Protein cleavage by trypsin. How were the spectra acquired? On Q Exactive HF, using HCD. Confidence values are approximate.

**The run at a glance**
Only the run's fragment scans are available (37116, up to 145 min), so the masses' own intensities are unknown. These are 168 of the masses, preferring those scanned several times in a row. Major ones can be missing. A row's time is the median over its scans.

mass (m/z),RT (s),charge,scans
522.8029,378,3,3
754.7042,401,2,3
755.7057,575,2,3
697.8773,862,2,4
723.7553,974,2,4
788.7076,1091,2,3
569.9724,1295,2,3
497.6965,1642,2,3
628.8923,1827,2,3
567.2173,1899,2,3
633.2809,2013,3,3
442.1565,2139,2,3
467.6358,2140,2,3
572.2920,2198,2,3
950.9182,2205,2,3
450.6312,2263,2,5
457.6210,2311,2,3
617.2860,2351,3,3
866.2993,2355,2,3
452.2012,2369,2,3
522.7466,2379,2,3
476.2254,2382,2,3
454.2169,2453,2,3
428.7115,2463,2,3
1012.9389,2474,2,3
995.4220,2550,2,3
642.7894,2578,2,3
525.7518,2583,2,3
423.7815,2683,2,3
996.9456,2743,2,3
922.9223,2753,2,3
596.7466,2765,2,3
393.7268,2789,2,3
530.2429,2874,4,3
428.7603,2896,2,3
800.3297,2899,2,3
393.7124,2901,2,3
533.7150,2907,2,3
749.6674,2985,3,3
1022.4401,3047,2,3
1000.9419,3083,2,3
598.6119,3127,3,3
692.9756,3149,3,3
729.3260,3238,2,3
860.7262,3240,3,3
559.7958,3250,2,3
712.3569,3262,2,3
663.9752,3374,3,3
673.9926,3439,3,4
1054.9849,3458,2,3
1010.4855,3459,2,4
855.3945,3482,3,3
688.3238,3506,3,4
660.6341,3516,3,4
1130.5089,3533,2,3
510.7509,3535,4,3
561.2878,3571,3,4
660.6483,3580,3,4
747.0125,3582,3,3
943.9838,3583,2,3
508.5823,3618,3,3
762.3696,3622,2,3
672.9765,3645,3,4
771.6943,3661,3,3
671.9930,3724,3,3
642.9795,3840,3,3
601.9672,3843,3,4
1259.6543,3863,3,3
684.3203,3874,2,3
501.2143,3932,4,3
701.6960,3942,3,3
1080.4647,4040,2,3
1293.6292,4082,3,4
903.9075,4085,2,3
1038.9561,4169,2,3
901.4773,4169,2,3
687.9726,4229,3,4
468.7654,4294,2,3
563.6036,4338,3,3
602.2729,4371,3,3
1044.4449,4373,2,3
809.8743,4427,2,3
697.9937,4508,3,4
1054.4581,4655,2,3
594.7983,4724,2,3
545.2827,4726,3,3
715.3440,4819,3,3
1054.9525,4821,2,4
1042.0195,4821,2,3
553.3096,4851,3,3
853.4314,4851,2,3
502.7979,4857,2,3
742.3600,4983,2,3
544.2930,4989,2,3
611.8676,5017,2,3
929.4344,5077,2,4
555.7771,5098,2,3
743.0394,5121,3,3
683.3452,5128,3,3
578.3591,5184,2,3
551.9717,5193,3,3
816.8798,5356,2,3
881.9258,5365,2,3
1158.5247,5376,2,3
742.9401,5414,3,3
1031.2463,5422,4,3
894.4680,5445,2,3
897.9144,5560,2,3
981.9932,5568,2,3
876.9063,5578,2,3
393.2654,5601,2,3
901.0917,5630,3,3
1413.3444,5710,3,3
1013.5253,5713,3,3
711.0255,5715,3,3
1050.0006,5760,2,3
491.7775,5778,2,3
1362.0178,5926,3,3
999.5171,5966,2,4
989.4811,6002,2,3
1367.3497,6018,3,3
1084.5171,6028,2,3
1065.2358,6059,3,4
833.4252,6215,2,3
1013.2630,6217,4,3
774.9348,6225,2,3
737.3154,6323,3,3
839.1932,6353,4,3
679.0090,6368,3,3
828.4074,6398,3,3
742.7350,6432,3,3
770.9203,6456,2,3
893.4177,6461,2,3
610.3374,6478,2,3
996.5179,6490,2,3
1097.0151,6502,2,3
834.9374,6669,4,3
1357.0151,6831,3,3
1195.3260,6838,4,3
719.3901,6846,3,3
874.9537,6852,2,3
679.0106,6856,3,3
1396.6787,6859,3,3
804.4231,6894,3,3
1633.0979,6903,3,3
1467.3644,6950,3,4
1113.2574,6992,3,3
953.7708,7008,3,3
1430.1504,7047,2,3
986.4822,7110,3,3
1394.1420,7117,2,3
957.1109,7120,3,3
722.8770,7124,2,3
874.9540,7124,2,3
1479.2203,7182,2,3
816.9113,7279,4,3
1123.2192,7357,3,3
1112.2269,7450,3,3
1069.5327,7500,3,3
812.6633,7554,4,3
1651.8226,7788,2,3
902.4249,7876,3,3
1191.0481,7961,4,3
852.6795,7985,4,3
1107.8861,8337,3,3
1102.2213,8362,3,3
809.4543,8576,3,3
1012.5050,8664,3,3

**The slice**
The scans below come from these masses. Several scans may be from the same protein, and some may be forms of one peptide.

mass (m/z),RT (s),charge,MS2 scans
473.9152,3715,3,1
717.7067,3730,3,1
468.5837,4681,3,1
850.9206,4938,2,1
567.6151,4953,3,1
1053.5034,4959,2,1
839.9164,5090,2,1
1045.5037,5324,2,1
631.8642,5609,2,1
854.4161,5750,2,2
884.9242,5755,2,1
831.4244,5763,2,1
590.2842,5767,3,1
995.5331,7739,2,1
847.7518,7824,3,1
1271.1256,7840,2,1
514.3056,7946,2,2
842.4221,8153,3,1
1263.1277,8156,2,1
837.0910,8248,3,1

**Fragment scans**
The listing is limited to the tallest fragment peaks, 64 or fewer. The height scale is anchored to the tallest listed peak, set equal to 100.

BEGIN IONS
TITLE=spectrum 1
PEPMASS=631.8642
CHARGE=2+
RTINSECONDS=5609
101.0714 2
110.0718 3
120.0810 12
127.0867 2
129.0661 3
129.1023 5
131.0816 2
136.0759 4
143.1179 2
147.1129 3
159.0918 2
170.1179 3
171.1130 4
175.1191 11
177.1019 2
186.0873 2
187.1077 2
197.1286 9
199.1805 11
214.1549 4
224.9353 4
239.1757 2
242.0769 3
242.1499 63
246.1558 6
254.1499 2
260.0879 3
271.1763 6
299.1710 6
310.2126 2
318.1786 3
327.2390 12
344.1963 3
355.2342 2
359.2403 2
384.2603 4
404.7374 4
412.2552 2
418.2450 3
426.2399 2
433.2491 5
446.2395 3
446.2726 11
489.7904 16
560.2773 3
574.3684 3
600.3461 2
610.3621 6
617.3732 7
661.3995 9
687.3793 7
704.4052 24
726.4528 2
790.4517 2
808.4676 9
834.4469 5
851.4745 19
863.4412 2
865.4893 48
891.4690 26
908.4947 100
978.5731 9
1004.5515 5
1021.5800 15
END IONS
First choice: AGLIGFSK[+43.0058]SLAR
Match probability: 0.90
Explained peaks: 908.4947: y(8) | 242.1499: b(3) | 891.4690: y(8)-NH3 | 704.4052: y(6) | 851.4745: y(7) | 1021.5800: y(9) | 120.0810: imm. F | 327.2390: a(4) | 175.1191: y(1) | 446.2726: y(4) | 687.3793: y(6)-NH3 | 617.3732: y(5) | 246.1558: y(2) | 834.4469: y(7)-NH3 | 1004.5515: y(9)-NH3 | 384.2603: a(5) | 171.1130: internal GL | 214.1549: a(3) | 446.2395: y(8)-NH3++ | 344.1963: y(6)-NH3++ | 129.0661: b(2) | 318.1786: internal IGF | 355.2342: b(4) | 412.2552: b(5) | 359.2403: y(3) | 101.0714: a(2) | 600.3461: y(5)-NH3 | 143.1179: internal GL-CO | 426.2399: y(7)++

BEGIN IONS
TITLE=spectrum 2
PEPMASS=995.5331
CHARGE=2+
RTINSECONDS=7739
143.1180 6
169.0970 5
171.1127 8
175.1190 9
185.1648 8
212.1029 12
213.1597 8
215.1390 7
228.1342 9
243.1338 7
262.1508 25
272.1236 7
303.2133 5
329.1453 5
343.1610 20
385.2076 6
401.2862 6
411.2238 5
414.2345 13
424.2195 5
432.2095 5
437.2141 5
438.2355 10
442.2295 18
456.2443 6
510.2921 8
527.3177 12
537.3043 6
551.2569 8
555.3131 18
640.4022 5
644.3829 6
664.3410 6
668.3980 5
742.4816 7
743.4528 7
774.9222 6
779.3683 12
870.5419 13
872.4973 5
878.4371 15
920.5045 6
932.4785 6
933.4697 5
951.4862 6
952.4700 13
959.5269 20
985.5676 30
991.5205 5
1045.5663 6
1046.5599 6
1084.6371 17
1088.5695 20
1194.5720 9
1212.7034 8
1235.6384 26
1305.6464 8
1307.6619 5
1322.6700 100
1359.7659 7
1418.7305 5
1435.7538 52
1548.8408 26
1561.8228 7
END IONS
First choice: GLGDVLISFESEVNNIRK
Match probability: 0.99
Explained peaks: 1322.6700: y(11) | 1435.7538: y(12) | 1235.6384: y(10) | 1548.8408: y(13) | 1088.5695: y(9) | 343.1610: b(4) | 959.5269: y(8) | 555.3131: b(6) | 442.2295: b(5) | 414.2345: a(5) | 527.3177: a(6) | 228.1342: b(3) | 1305.6464: y(11)-NH3 | 185.1648: internal VL-CO | 213.1597: internal VL | 171.1127: b(2) | 743.4528: y(6) | 272.1236: internal GDV | 143.1180: a(2) | 774.9222: y(13)++ | 385.2076: internal LGDV | 644.3829: y(5) | 537.3043: b(6)-H2O | 668.3980: b(7) | 303.2133: y(2) | 640.4022: a(7) | 424.2195: b(5)-H2O | 872.4973: y(7) | 1418.7305: y(12)-NH3

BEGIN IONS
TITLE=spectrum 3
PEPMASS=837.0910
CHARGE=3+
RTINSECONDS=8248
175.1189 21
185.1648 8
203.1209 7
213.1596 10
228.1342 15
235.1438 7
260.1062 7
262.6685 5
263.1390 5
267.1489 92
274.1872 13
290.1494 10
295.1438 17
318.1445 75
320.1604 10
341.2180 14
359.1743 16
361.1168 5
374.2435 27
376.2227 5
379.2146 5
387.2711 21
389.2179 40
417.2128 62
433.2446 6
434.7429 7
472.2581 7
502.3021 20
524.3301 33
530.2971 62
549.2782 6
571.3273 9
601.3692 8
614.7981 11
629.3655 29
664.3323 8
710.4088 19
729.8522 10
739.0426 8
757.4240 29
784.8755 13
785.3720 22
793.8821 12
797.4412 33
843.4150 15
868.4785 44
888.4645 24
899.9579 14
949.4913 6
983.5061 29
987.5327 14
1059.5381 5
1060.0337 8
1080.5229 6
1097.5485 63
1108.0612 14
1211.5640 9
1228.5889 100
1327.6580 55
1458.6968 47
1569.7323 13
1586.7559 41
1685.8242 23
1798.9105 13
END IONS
First choice: FFPGYVLVQMVMNDASWHLVR
Match probability: 0.99
Explained peaks: 1228.5889: y(10) | 267.1489: a(2) | 318.1445: internal PGY | 1097.5485: y(9) | 417.2128: internal PGYV | 530.2971: internal PGYVL | 1327.6580: y(11) | 1458.6968: y(12) | 868.4785: y(7) | 1586.7559: y(13) | 524.3301: y(4) | 797.4412: y(6) | 983.5061: y(8) | 629.3655: internal PGYVLV | 1685.8242: y(14) | 785.3720: y(13)-NH3++ | 387.2711: y(3) | 175.1189: y(1) | 710.4088: y(5) | 295.1438: b(2) | 359.1743: internal VQM | 228.1342: internal VQ | 843.4150: y(14)++ | 341.2180: internal LVQ | 899.9579: y(15)++ | 1108.0612: y(19)++ | 274.1872: y(2) | 1569.7323: y(13)-NH3 | 1798.9105: y(15) | 784.8755: y(13)-H2O++ | 793.8821: y(13)++ | 614.7981: y(10)++ | 320.1604: internal GYV | 213.1596: internal VL | 729.8522: y(12)++ | 1211.5640: y(10)-NH3 | 664.3323: y(11)++ | 185.1648: internal VL-CO | 739.0426: y(19)+++ | 1060.0337: y(18)++ isotope | 260.1062: internal QM | 472.2581: internal LVQM | 434.7429: y(7)++ | 235.1438: internal YV-CO | 549.2782: y(9)++ | 1080.5229: y(9)-NH3 | 949.4913: y(16)++ | 433.2446: internal GYVL | 262.6685: y(4)++ | 1059.5381: y(18)++ | 263.1390: internal YV | 361.1168: internal MND | 376.2227: internal YVL

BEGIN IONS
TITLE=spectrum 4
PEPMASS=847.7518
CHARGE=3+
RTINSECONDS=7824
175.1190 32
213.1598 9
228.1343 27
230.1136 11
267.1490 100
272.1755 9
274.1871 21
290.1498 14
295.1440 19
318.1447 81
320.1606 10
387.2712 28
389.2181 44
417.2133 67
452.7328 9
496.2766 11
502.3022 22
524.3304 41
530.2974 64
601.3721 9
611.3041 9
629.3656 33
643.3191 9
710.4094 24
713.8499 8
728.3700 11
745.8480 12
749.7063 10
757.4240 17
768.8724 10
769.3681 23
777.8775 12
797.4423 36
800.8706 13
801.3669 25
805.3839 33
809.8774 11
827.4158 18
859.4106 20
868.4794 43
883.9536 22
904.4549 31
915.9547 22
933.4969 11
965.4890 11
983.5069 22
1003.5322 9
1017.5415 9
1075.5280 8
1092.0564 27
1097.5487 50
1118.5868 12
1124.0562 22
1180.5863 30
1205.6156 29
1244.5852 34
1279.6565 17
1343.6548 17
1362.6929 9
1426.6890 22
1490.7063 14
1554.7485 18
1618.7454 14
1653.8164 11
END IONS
Against scan 3, the neutral mass is about 31.98 Da heavier. The peaks in common include scan 3's y(2), y(3), y(4), y(5), y(6), y(7), y(8) and y(9). Shifted by that mass, divided by the ion's charge: scan 3's y(12)++ to 745.8480, y(13) to 1618.7454, y(13)++ to 809.8774, y(14)++ to 859.4106, y(15)++ to 915.9547.
First choice: FFPGYVLVQM[+15.9949]VM[+15.9949]NDASWHLVR
Match probability: 0.99
Explained peaks: 267.1490: a(2) | 318.1447: internal PGY | 417.2133: internal PGYV | 530.2974: internal PGYVL | 1097.5487: y(9) | 868.4794: y(7) | 524.3304: y(4) | 797.4423: y(6) | 1244.5852: y(10) | 629.3656: internal PGYVLV | 175.1190: y(1) | 1180.5863: b(10)-H2O | 387.2712: y(3) | 228.1343: internal VQ | 1092.0564: y(19)-CH4SO++ | 801.3669: y(13)-NH3++ | 710.4094: y(5) | 983.5069: y(8) | 883.9536: y(15)-CH4SO++ | 915.9547: y(15)++ | 1124.0562: y(19)++ | 1426.6890: b(12)-H2O | 274.1871: y(2) | 859.4106: y(14)++ | 295.1440: b(2) | 827.4158: y(14)-CH4SO++ | 1554.7485: y(13)-CH4SO | 1343.6548: y(11) | 1279.6565: b(11)-H2O | 1618.7454: y(13) | 800.8706: y(13)-H2O++ | 777.8775: y(13)-CH4SO++ | 745.8480: y(12)++ | 1653.8164: y(14)-CH4SO | 809.8774: y(13)++ | 965.4890: y(16)++ | 749.7063: y(19)+++ | 320.1606: internal GYV | 213.1598: internal VL | 713.8499: y(12)-CH4SO++ | 1075.5280: y(18)++

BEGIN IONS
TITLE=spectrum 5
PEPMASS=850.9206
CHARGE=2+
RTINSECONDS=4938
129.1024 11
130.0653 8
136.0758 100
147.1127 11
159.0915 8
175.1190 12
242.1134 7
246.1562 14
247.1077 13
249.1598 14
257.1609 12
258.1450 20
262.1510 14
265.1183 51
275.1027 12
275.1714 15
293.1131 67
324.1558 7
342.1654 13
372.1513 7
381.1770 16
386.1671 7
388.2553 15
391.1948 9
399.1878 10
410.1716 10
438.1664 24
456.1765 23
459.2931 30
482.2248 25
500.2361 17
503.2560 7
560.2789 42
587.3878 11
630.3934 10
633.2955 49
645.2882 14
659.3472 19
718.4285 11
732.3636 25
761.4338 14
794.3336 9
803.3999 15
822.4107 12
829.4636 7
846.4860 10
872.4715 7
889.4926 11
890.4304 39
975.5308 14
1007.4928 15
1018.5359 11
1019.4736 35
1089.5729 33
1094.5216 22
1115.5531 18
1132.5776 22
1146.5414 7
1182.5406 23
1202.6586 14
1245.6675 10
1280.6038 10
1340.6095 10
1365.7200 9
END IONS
First choice: EYYLNEQMK[+43.0058]AIQK
Match probability: 0.90
Explained peaks: 136.0758: imm. Y | 293.1131: b(2) | 265.1183: a(2) | 459.2931: y(4) | 438.1664: b(3)-H2O | 456.1765: b(3) | 1132.5776: y(9) | 258.1450: y(2)-NH3 | 1115.5531: y(9)-NH3 | 388.2553: y(3) | 275.1714: y(2) | 761.4338: y(6) | 257.1609: y(2)-H2O | 275.1027: b(2)-H2O | 129.1024: y(1)-H2O | 1018.5359: y(8) | 147.1127: y(1) | 889.4926: y(7) | 1245.6675: y(10) | 630.3934: y(5) | 794.3336: b(6)-H2O | 391.1948: internal YLN | 872.4715: y(7)-NH3 | 372.1513: internal NEQ

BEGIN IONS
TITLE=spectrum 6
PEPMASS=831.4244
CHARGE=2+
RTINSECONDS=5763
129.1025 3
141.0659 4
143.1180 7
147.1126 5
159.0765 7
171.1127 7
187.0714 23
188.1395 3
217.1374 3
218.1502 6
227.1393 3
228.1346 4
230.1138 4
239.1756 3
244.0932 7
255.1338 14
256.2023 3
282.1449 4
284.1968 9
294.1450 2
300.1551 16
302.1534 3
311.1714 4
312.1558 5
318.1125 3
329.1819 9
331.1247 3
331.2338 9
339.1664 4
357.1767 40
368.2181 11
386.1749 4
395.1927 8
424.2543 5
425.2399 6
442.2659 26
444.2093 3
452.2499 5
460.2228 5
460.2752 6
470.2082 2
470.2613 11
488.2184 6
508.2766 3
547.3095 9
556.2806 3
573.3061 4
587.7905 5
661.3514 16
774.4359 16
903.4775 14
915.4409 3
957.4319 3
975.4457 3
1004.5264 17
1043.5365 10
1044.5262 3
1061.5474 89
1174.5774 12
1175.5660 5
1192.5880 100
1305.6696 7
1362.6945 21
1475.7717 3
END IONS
First choice: GELGIMGTELNSELAK
Match probability: 0.99
Explained peaks: 1192.5880: y(11) | 1061.5474: y(10) | 357.1767: b(4) | 442.2659: y(4)-H2O | 187.0714: b(2) | 1362.6945: y(13) | 1004.5264: y(9) | 774.4359: y(7) | 300.1551: b(3) | 661.3514: y(6) | 903.4775: y(8) | 1174.5774: y(11)-H2O | 470.2613: b(5) | 1043.5365: y(10)-H2O | 547.3095: y(5) | 284.1968: internal LGI | 329.1819: a(4) | 331.2338: y(3) | 159.0765: a(2) | 1305.6696: y(12) | 171.1127: internal LG | 143.1180: internal LG-CO | 460.2752: y(4) | 218.1502: y(2) | 587.7905: y(11)-H2O++ | 147.1126: y(1) | 1175.5660: y(11)-NH3 | 339.1664: b(4)-H2O | 228.1346: internal LN | 282.1449: b(3)-H2O | 1044.5262: y(10)-NH3 | 302.1534: internal GIM | 129.1025: y(1)-H2O | 444.2093: internal ELNS | 1475.7717: y(14) | 331.1247: internal NSE

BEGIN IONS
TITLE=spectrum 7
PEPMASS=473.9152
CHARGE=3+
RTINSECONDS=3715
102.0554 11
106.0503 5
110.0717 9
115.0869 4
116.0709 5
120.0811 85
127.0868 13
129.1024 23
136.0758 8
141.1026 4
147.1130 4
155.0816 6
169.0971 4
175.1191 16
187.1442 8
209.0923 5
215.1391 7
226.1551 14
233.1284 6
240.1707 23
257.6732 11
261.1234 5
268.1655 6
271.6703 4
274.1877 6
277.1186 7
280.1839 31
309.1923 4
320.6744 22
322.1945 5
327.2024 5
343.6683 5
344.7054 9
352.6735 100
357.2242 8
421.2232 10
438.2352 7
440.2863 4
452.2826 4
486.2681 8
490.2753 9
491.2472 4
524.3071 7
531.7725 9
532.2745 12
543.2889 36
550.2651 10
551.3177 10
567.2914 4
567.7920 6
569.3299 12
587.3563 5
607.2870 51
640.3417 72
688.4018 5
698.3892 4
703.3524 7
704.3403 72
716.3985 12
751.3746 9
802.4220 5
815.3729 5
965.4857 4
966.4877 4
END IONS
First choice: PKTLFEPGEM[+15.9949]VR
Match probability: 0.99
Explained peaks: 352.6735: y(6)++ | 120.0811: imm. F | 640.3417: y(6)-CH4SO | 704.3403: y(6) | 607.2870: y(5) | 543.2889: y(5)-CH4SO | 320.6744: y(6)-CH4SO++ | 175.1191: y(1) | 226.1551: b(2) | 127.0868: internal PG-CO | 716.3985: b(6) | 102.0554: imm. E | 550.2651: y(4) | 421.2232: y(3) | 486.2681: y(4)-CH4SO | 187.1442: internal TL-CO | 357.2242: y(3)-CH4SO | 277.1186: internal FE | 215.1391: internal TL | 155.0816: internal PG | 274.1877: y(2) | 815.3729: y(7)-H2O | 587.3563: b(5) | 343.6683: y(6)-H2O++ | 327.2024: b(3) | 688.4018: a(6) | 698.3892: b(6)-H2O | 309.1923: b(3)-H2O | 440.2863: b(4) | 491.2472: internal TLFE

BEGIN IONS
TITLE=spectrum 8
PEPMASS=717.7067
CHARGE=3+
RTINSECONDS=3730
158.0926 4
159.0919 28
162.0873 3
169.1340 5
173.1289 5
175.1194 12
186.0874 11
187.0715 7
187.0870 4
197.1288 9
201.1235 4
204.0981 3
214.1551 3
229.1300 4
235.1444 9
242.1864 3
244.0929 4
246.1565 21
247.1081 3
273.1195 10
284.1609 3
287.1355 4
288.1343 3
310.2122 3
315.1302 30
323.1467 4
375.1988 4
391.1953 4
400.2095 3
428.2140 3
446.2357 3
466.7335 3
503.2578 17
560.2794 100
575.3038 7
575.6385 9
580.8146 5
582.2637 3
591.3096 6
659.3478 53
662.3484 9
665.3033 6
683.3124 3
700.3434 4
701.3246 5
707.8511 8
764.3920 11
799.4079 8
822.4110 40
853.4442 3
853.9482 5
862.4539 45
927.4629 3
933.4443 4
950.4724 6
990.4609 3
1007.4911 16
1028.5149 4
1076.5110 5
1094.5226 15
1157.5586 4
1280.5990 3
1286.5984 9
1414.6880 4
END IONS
First choice: ADQIPVLKEETQHATVSER
Match probability: 0.99
Explained peaks: 862.4539: y(15)++ | 315.1302: b(3) | 175.1194: y(1) | 764.3920: y(13)++ | 662.3484: y(6) | 1286.5984: y(11) | 799.4079: y(7) | 707.8511: y(12)++ | 187.0715: b(2) | 591.3096: y(5) | 853.9482: y(15)-NH3++ | 1157.5586: y(10) | 1414.6880: y(12) | 158.0926: y(1)-NH3 | 287.1355: a(3) | 1028.5149: y(9) | 391.1953: y(3) | 310.2122: internal IPV | 853.4442: y(15)-H2O++ | 927.4629: y(8) | 400.2095: y(7)++ | 428.2140: b(4)

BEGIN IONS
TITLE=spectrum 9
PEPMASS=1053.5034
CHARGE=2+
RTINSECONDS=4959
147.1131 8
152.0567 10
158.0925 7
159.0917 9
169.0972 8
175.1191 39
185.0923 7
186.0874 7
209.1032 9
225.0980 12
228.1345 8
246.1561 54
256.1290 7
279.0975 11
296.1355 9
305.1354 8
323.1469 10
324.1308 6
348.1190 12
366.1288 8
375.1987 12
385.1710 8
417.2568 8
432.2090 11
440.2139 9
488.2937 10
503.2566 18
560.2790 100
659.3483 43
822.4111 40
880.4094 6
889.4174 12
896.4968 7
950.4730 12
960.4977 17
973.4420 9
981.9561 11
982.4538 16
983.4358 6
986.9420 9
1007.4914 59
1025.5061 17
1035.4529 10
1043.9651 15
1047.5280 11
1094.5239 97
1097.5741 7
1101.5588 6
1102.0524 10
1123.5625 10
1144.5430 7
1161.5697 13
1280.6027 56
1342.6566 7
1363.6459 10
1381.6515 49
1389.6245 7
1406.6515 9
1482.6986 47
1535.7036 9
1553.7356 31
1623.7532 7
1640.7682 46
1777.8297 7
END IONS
First choice: ATIDGLENMNSPEM[+15.9949]VAAK[+43.0058]R
Match probability: 0.35
Explained peaks: 175.1191: y(1) | 960.4977: y(8) | 1161.5697: y(10) | 1047.5280: y(9) | 488.2937: y(4) | 440.2139: b(5)-H2O | 1406.6515: y(12) | 1535.7036: y(13) | 417.2568: y(3) | 896.4968: y(8)-CH4SO | 1342.6566: y(12)-CH4SO | 1144.5430: y(10)-NH3 | 1097.5741: y(10)-CH4SO | 158.0925: y(1)-NH3 | 1389.6245: y(12)-NH3

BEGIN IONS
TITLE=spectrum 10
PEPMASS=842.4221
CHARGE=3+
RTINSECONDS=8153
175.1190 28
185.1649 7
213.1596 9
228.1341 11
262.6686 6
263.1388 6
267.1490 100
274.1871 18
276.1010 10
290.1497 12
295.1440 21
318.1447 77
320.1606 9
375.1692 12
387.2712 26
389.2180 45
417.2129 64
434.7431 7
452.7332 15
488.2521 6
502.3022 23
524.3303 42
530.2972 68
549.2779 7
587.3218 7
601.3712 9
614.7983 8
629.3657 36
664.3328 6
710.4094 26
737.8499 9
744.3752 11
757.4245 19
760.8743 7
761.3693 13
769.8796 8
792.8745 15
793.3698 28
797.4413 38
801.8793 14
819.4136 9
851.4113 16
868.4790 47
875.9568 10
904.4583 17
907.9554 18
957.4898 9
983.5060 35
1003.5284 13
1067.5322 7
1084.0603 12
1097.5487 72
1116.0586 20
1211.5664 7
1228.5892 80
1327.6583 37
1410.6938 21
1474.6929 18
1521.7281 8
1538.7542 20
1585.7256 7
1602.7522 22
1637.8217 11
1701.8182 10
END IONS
Against scan 4, this peptide measures about 15.99 Da lighter. Shared peaks include scan 4's y(2), y(3), y(4), y(5), y(6), y(7), y(8) and y(9). Moved by the same mass, divided by the ion's charge: that scan's y(10) to 1228.5892, y(11) to 1327.6583, y(12)++ to 737.8499, y(13) to 1602.7522, y(13)++ to 801.8793.
First choice: FFPGYVLVQM[+15.9949]VMNDASWHLVR
Match probability: 0.99
Explained peaks: 267.1490: a(2) | 1228.5892: y(10) | 318.1447: internal PGY | 1097.5487: y(9) | 530.2972: internal PGYVL | 417.2129: internal PGYV | 868.4790: y(7) | 524.3303: y(4) | 797.4413: y(6) | 1327.6583: y(11) | 629.3657: internal PGYVLV | 983.5060: y(8) | 175.1190: y(1) | 793.3698: y(13)-NH3++ | 387.2712: y(3) | 710.4094: y(5) | 1602.7522: y(13) | 1410.6938: b(12)-H2O | 295.1440: b(2) | 1116.0586: y(19)++ | 1538.7542: y(13)-CH4SO | 274.1871: y(2) | 1474.6929: y(12) | 907.9554: y(15)++ | 851.4113: y(14)++ | 792.8745: y(13)-H2O++ | 801.8793: y(13)++ | 1084.0603: y(19)-CH4SO++ | 375.1692: internal VQM[+15.9949] | 744.3752: y(19)+++ | 1637.8217: y(14)-CH4SO | 228.1341: internal VQ | 875.9568: y(15)-CH4SO++ | 276.1010: internal QM[+15.9949] | 1701.8182: y(14) | 957.4898: y(16)++ | 320.1606: internal GYV | 819.4136: y(14)-CH4SO++ | 213.1596: internal VL | 737.8499: y(12)++ | 614.7983: y(10)++ | 769.8796: y(13)-CH4SO++ | 434.7431: y(7)++ | 185.1649: internal VL-CO | 549.2779: y(9)++ | 1585.7256: y(13)-NH3 | 1067.5322: y(18)++ | 1211.5664: y(10)-NH3 | 664.3328: y(11)++ | 262.6686: y(4)++ | 488.2521: internal LVQM[+15.9949] | 263.1388: internal YV

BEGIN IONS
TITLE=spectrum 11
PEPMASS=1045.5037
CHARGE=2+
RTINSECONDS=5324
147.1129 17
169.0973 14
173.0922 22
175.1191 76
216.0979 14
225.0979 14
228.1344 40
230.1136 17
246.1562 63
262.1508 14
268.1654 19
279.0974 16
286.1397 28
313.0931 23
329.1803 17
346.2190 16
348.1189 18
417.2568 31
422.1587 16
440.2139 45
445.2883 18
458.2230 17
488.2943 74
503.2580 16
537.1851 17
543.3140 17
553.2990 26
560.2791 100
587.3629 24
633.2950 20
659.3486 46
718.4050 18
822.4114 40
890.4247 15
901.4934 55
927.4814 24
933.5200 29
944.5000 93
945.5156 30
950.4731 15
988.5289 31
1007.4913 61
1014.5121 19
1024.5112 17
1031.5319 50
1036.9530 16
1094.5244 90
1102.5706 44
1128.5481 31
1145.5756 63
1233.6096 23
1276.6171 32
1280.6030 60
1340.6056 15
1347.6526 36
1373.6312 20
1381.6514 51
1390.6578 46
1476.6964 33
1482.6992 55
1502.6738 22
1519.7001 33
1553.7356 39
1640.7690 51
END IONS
First choice: ATIDGLENMNSPEMVAAK[+43.0058]R
Match probability: 0.90
Explained peaks: 944.5000: y(8) | 175.1191: y(1) | 488.2943: y(4) | 1145.5756: y(10) | 1031.5319: y(9) | 1390.6578: y(12) | 440.2139: b(5)-H2O | 1519.7001: y(13) | 1276.6171: y(11) | 417.2568: y(3) | 1128.5481: y(10)-NH3 | 286.1397: internal IDG | 553.2990: b(6)-H2O | 587.3629: y(5) | 173.0922: b(2) | 1502.6738: y(13)-NH3 | 1373.6312: y(12)-NH3 | 268.1654: b(3)-H2O | 1014.5121: y(9)-NH3 | 718.4050: y(6) | 458.2230: b(5) | 346.2190: y(2)

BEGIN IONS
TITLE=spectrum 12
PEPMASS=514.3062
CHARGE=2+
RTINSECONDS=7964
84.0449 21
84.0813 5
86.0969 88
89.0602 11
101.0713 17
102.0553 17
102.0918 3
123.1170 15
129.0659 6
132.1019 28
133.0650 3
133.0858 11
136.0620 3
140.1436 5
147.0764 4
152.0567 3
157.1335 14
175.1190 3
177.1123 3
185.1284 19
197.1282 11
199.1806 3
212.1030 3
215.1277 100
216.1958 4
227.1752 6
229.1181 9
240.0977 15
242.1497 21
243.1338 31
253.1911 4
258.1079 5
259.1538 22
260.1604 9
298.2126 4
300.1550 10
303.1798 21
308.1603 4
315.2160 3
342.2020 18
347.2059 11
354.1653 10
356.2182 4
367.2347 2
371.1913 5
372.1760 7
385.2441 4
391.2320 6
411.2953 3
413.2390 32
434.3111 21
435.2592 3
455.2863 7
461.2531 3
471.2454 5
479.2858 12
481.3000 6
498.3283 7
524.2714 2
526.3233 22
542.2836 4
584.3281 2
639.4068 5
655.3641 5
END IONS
First choice: LALDLLEQI
Match probability: 0.99
Explained peaks: 86.0969: imm. L/I | 413.2390: b(4) | 243.1338: y(2)-NH3 | 132.1019: y(1) | 526.3233: b(5) | 242.1497: y(2)-H2O | 84.0449: imm. E-H2O | 185.1284: b(2) | 342.2020: internal LDL | 102.0553: imm. E | 101.0713: imm. Q | 157.1335: a(2) | 300.1550: internal ALD | 260.1604: y(2) | 498.3283: a(5) | 372.1760: y(3)-NH3 | 455.2863: internal LDLL | 639.4068: b(6) | 371.1913: y(3)-H2O | 471.2454: internal DLLE | 356.2182: internal LLE | 385.2441: a(4) | 298.2126: b(3)

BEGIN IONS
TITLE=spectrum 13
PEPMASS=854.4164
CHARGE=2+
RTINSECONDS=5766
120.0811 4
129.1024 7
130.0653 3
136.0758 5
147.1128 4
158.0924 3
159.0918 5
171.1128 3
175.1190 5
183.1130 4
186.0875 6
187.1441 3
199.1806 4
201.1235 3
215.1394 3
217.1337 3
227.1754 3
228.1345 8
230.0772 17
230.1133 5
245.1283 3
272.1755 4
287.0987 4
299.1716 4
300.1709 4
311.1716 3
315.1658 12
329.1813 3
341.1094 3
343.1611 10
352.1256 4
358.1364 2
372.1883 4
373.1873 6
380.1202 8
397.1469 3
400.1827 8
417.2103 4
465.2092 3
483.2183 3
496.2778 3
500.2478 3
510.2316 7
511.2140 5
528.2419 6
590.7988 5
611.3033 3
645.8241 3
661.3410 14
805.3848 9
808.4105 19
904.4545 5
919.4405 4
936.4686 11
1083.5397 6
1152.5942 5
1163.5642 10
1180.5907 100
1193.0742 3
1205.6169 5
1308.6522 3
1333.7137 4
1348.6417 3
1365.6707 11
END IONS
First choice: GGDLGQPFQFKNFRD[-18.0106]
Match probability: 0.75
Explained peaks: 1180.5907: y(9) | 808.4105: y(6) | 230.0772: b(3) | 661.3410: y(5) | 315.1658: a(4) | 936.4686: y(7) | 1365.6707: y(11) | 1163.5642: y(9)-NH3 | 343.1611: b(4) | 400.1827: b(5) | 510.2316: b(6)-H2O | 1083.5397: y(8) | 373.1873: internal QPF | 528.2419: b(6) | 186.0875: internal GQ | 511.2140: b(6)-NH3 | 590.7988: y(9)++ | 120.0811: imm. F | 372.1883: a(5) | 919.4405: y(7)-NH3 | 299.1716: internal LGQ | 217.1337: internal PF-CO | 645.8241: y(10)-H2O++ | 171.1128: internal LG | 245.1283: internal PF | 1348.6417: y(11)-NH3 | 158.0924: internal GQ-CO | 1308.6522: y(10) | 500.2478: a(6)

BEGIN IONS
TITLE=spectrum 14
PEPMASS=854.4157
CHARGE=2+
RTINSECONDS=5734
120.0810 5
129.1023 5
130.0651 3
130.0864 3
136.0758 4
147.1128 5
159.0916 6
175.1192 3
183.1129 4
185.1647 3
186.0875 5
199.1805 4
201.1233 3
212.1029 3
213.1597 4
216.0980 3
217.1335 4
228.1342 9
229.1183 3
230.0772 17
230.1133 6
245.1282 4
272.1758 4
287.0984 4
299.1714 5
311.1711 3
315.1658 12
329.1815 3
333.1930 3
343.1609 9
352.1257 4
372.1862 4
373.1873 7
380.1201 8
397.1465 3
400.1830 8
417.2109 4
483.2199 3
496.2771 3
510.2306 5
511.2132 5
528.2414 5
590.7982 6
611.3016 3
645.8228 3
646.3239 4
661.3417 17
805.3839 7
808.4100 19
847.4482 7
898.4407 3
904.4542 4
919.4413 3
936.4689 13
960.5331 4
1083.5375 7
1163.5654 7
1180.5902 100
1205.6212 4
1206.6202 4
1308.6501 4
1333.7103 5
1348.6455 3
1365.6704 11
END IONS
First choice: GGDLGQPFQFKNFRD[-18.0106]
Match probability: 0.70
Explained peaks: 1180.5902: y(9) | 808.4100: y(6) | 661.3417: y(5) | 230.0772: b(3) | 936.4689: y(7) | 315.1658: a(4) | 1365.6704: y(11) | 343.1609: b(4) | 400.1830: b(5) | 1163.5654: y(9)-NH3 | 373.1873: internal QPF | 1083.5375: y(8) | 590.7982: y(9)++ | 510.2306: b(6)-H2O | 528.2414: b(6) | 186.0875: internal GQ | 299.1714: internal LGQ | 120.0810: imm. F | 511.2132: b(6)-NH3 | 372.1862: a(5) | 217.1335: internal PF-CO | 646.3239: y(10)-H2O++ isotope | 1308.6501: y(10) | 245.1282: internal PF | 645.8228: y(10)-H2O++ | 919.4413: y(7)-NH3 | 201.1233: internal DL-CO | 1348.6455: y(11)-NH3 | 229.1183: internal DL

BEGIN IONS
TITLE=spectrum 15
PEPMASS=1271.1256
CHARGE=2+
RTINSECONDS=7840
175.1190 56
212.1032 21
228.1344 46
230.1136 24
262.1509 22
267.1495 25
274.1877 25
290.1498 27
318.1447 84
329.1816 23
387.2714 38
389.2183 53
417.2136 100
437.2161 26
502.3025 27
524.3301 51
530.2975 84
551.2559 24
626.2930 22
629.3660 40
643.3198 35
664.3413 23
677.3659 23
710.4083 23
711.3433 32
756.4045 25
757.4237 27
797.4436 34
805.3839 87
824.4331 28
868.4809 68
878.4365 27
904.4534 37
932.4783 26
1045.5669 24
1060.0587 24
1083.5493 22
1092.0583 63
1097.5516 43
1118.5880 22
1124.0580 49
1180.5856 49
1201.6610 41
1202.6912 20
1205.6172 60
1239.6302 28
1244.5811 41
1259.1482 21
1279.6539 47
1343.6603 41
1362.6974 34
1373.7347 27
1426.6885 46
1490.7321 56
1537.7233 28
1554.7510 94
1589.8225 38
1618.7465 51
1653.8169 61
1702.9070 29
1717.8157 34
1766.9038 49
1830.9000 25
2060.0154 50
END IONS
Same neutral mass as scan 4, in a different charge state and at about the same time. The peaks in common include that scan's y(5), y(6), y(7), y(9), y(10), y(11), y(13) and y(19)++.
First choice: FFPGYVLVQM[+15.9949]VM[+15.9949]NDASWHLVR
Match probability: 0.99
Explained peaks: 417.2136: internal PGYV | 1554.7510: y(13)-CH4SO | 530.2975: internal PGYVL | 318.1447: internal PGY | 868.4809: y(7) | 1092.0583: y(19)-CH4SO++ | 1653.8169: y(14)-CH4SO | 175.1190: y(1) | 524.3301: y(4) | 1618.7465: y(13) | 1766.9038: y(15)-CH4SO | 1124.0580: y(19)++ | 1180.5856: b(10)-H2O | 1279.6539: b(11)-H2O | 1426.6885: b(12)-H2O | 1097.5516: y(9) | 1343.6603: y(11) | 1244.5811: y(10) | 629.3660: internal PGYVLV | 387.2714: y(3) | 1717.8157: y(14) | 797.4436: y(6) | 711.3433: b(6) | 824.4331: b(7) | 267.1495: a(2) | 1830.9000: y(15) | 274.1877: y(2) | 710.4083: y(5)

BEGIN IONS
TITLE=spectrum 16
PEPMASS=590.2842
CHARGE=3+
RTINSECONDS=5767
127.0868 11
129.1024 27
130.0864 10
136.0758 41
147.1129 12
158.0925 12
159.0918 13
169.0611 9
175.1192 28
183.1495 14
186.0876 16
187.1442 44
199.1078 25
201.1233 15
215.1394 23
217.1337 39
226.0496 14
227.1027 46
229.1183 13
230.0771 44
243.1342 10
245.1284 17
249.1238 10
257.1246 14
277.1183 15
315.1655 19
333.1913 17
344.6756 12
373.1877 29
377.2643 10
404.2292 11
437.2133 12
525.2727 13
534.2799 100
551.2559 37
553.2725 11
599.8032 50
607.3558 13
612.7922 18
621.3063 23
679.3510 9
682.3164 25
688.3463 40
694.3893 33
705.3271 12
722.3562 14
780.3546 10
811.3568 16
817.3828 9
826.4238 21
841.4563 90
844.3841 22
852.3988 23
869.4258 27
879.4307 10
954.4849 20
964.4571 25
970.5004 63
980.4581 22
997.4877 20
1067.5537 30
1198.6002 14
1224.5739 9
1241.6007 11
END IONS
First choice: GGDLGQPFQFK[+43.0058]NFRD
Match probability: 0.90
Explained peaks: 230.0771: b(3) | 551.2559: y(4) | 869.4258: y(6) | 621.3063: y(9)++ | 852.3988: y(6)-NH3 | 980.4581: y(7)-NH3 | 997.4877: y(7) | 612.7922: y(9)-NH3++ | 722.3562: y(5) | 437.2133: y(3) | 705.3271: y(5)-NH3 | 1241.6007: y(9) | 1224.5739: y(9)-NH3

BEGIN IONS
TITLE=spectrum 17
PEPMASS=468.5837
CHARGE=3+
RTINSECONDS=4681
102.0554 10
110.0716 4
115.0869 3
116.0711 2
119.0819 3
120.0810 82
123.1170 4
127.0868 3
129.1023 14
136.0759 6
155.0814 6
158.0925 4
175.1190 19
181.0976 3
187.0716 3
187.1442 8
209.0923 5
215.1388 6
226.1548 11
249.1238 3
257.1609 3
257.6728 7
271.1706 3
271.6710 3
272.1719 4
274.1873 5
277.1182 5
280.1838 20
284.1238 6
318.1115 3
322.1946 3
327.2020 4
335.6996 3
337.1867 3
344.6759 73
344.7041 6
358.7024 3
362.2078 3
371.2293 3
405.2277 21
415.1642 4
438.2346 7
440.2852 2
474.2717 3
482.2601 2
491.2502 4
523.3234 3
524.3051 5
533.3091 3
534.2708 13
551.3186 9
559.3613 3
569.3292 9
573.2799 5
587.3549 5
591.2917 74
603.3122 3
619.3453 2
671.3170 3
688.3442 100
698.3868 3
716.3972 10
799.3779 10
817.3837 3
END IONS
Compared with scan 7, the neutral mass is about 15.99 Da lighter. The peaks in common include scan 7's b(2), b(3), b(4), b(5), b(6), y(1) and y(2). Moved by the same mass, divided by the ion's charge: that scan's y(3) to 405.2277, y(4) to 534.2708, y(5) to 591.2917, y(6) to 688.3442, y(6)++ to 344.6759.
First choice: PKTLFEPGEMVR
Match probability: 0.99
Explained peaks: 688.3442: y(6) | 120.0810: imm. F | 591.2917: y(5) | 344.6759: y(6)++ | 405.2277: y(3) | 175.1190: y(1) | 534.2708: y(4) | 226.1548: b(2) | 102.0554: imm. E | 716.3972: b(6) | 799.3779: y(7)-H2O | 187.1442: internal TL-CO | 284.1238: internal EPG | 215.1388: internal TL | 155.0814: internal PG | 274.1873: y(2) | 587.3549: b(5) | 277.1182: internal FE | 573.2799: y(5)-H2O | 327.2020: b(3) | 415.1642: internal PGEM | 491.2502: b(9)-H2O++ | 158.0925: y(1)-NH3 | 362.2078: internal TLF | 817.3837: y(7) | 698.3868: b(6)-H2O | 187.0716: internal GE | 127.0868: internal PG-CO | 257.1609: y(2)-NH3 | 249.1238: internal FE-CO | 559.3613: a(5) | 318.1115: internal GEM | 671.3170: y(6)-NH3 | 358.7024: b(6)++ | 440.2852: b(4)

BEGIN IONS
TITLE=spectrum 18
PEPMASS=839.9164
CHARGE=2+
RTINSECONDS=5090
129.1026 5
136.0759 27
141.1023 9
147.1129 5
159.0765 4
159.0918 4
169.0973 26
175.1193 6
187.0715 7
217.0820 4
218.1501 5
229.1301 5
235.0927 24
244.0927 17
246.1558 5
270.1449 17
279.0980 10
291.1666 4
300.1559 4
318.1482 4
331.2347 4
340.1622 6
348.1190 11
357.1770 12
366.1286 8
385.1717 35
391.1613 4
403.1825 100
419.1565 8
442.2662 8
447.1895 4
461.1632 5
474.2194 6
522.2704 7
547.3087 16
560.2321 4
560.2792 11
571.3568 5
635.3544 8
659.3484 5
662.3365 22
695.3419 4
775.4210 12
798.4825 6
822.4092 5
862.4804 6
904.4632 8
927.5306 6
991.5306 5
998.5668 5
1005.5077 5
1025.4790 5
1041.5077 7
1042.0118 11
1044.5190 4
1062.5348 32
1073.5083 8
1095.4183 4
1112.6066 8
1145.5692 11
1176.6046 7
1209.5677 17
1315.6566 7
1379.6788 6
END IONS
Relative to scan 6, the neutral mass is about 16.98 Da heavier. Shared peaks include scan 6's b(2), b(3), b(4), y(1), y(2), y(3) and y(5). Shifted by that mass: that scan's y(11) to 1209.5677, y(13) to 1379.6788.
First choice: GELGIM[+15.9949]GTELN[+0.9840]SELAK
Match probability: 0.99
Explained peaks: 1062.5348: y(10) | 662.3365: y(6) | 1209.5677: y(11) | 547.3087: y(5) | 357.1770: b(4) | 775.4210: y(7) | 1145.5692: y(11)-CH4SO | 442.2662: y(4)-H2O | 904.4632: y(8) | 187.0715: b(2) | 1379.6788: y(13) | 218.1501: y(2) | 147.1129: y(1) | 129.1026: y(1)-H2O | 1005.5077: y(9) | 300.1559: b(3) | 1044.5190: y(10)-H2O | 159.0765: a(2) | 318.1482: internal GIM[+15.9949] | 331.2347: y(3)

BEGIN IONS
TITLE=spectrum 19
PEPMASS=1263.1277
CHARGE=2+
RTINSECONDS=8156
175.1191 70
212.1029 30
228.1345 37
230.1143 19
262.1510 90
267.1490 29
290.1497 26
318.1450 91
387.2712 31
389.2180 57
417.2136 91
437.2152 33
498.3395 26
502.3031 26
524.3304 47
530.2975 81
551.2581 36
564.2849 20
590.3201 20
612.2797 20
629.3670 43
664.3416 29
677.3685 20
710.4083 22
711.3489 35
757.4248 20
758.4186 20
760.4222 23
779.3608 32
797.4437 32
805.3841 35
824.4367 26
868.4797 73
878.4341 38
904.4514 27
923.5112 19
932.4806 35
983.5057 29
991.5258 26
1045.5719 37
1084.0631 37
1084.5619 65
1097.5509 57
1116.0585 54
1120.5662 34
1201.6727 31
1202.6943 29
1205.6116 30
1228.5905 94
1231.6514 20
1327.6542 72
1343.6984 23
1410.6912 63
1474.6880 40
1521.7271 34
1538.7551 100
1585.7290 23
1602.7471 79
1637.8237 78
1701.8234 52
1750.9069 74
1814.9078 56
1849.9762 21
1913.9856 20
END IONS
The same neutral mass as scan 10, in a different charge state and at about the same time. Recurring here: scan 10's y(9), y(10), y(11), y(11)++, y(12), y(13), y(14) and y(19)++.
First choice: FFPGYVLVQM[+15.9949]VMNDASWHLVR
Match probability: 0.99
Explained peaks: 1538.7551: y(13)-CH4SO | 1228.5905: y(10) | 417.2136: internal PGYV | 318.1450: internal PGY | 530.2975: internal PGYVL | 1602.7471: y(13) | 1637.8237: y(14)-CH4SO | 1750.9069: y(15)-CH4SO | 868.4797: y(7) | 1327.6542: y(11) | 175.1191: y(1) | 1084.5619: y(19)-CH4SO++ isotope | 1410.6912: b(12)-H2O | 1097.5509: y(9) | 1814.9078: y(15) | 1116.0585: y(19)++ | 1701.8234: y(14) | 524.3304: y(4) | 629.3670: internal PGYVLV | 1474.6880: y(12) | 1084.0631: y(19)-CH4SO++ | 711.3489: b(6) | 797.4437: y(6) | 387.2712: y(3) | 983.5057: y(8) | 267.1490: a(2) | 664.3416: y(11)++ | 824.4367: b(7) | 1585.7290: y(13)-NH3 | 710.4083: y(5) | 1849.9762: y(16)-CH4SO | 612.2797: b(5) | 1913.9856: y(16) | 923.5112: b(8)

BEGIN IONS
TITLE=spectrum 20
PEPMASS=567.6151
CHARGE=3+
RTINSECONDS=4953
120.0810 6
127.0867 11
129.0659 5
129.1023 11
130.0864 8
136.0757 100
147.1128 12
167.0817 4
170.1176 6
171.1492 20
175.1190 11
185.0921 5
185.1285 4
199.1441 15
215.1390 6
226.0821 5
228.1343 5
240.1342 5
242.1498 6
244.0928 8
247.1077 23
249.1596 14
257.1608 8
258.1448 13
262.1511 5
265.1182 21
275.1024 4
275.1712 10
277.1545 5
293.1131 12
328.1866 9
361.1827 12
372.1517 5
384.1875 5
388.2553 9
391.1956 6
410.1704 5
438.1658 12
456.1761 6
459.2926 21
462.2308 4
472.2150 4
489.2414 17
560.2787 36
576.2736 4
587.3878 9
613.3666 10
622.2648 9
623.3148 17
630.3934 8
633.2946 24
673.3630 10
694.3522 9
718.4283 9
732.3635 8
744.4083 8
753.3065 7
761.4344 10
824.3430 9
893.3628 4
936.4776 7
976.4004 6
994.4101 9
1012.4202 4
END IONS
Same neutral mass as scan 5, at another charge and at about the same time. The peaks in common include that scan's b(2), b(3), y(1), y(2), y(3), y(4), y(5) and y(6).
First choice: EYYLNEQMK[+43.0058]AIQK
Match probability: 0.90
Explained peaks: 136.0757: imm. Y | 459.2926: y(4) | 265.1182: a(2) | 258.1448: y(2)-NH3 | 438.1658: b(3)-H2O | 293.1131: b(2) | 147.1128: y(1) | 129.1023: y(1)-H2O | 761.4344: y(6) | 613.3666: y(5)-NH3 | 275.1712: y(2) | 388.2553: y(3) | 744.4083: y(6)-NH3 | 257.1608: y(2)-H2O | 630.3934: y(5) | 130.0864: y(1)-NH3 | 391.1956: internal YLN | 456.1761: b(3) | 372.1517: internal NEQ | 275.1024: b(2)-H2O

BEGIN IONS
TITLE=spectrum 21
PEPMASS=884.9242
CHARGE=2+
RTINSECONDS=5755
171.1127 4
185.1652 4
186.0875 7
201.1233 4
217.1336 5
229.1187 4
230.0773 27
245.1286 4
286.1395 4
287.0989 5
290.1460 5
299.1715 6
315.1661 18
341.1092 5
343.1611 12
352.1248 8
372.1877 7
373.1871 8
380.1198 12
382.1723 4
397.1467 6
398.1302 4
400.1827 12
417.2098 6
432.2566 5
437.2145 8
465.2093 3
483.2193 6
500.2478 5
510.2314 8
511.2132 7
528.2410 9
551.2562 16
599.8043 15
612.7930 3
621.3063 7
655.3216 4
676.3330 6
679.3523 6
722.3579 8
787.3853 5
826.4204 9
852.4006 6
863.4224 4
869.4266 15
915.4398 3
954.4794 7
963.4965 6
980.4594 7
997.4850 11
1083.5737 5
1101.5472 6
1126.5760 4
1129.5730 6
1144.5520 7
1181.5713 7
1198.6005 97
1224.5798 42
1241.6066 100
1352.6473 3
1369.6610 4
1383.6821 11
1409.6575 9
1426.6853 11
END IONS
Same neutral mass as scan 16, at another charge and at about the same time. The peaks in common include scan 16's b(3), y(3), y(4), y(5), y(6), y(7), y(9) and y(9)++.
First choice: GGDLGQPFQFK[+43.0058]NFRD
Match probability: 0.90
Explained peaks: 1241.6066: y(9) | 1224.5798: y(9)-NH3 | 230.0773: b(3) | 315.1661: a(4) | 551.2562: y(4) | 869.4266: y(6) | 343.1611: b(4) | 400.1827: b(5) | 997.4850: y(7) | 1426.6853: y(11) | 528.2410: b(6) | 1409.6575: y(11)-NH3 | 510.2314: b(6)-H2O | 373.1871: internal QPF | 722.3579: y(5) | 437.2145: y(3) | 621.3063: y(9)++ | 1144.5520: y(8) | 372.1877: a(5) | 511.2132: b(6)-NH3 | 186.0875: internal GQ | 980.4594: y(7)-NH3 | 676.3330: y(10)-H2O++ | 299.1715: internal LGQ | 852.4006: y(6)-NH3 | 217.1336: internal PF-CO | 290.1460: y(2) | 500.2478: a(6) | 382.1723: b(5)-H2O | 201.1233: internal DL-CO | 171.1127: internal LG | 1369.6610: y(10) | 245.1286: internal PF | 286.1395: internal GDL | 229.1187: internal DL | 612.7930: y(9)-NH3++ | 1352.6473: y(10)-NH3

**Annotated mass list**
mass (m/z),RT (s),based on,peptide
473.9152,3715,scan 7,PKTLFEPGEM[+15.9949]VR
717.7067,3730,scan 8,ADQIPVLKEETQHATVSER
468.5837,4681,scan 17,PKTLFEPGEMVR
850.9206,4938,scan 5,EYYLNEQMK[+43.0058]AIQK
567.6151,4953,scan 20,EYYLNEQMK[+43.0058]AIQK
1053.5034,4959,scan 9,ATIDGLENMNSPEM[+15.9949]VAAK[+43.0058]R (only a guess)
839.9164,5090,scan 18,GELGIM[+15.9949]GTELN[+0.9840]SELAK
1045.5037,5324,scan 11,ATIDGLENMNSPEMVAAK[+43.0058]R
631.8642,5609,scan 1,AGLIGFSK[+43.0058]SLAR
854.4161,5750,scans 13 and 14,GGDLGQPFQFKNFRD[-18.0106] (uncertain)
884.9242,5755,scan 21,GGDLGQPFQFK[+43.0058]NFRD
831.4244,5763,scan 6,GELGIMGTELNSELAK
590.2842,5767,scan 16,GGDLGQPFQFK[+43.0058]NFRD
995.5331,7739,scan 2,GLGDVLISFESEVNNIRK
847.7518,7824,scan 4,FFPGYVLVQM[+15.9949]VM[+15.9949]NDASWHLVR
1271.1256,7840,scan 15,FFPGYVLVQM[+15.9949]VM[+15.9949]NDASWHLVR
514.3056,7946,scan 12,LALDLLEQI
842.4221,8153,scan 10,FFPGYVLVQM[+15.9949]VMNDASWHLVR
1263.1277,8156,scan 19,FFPGYVLVQM[+15.9949]VMNDASWHLVR
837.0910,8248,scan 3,FFPGYVLVQMVMNDASWHLVR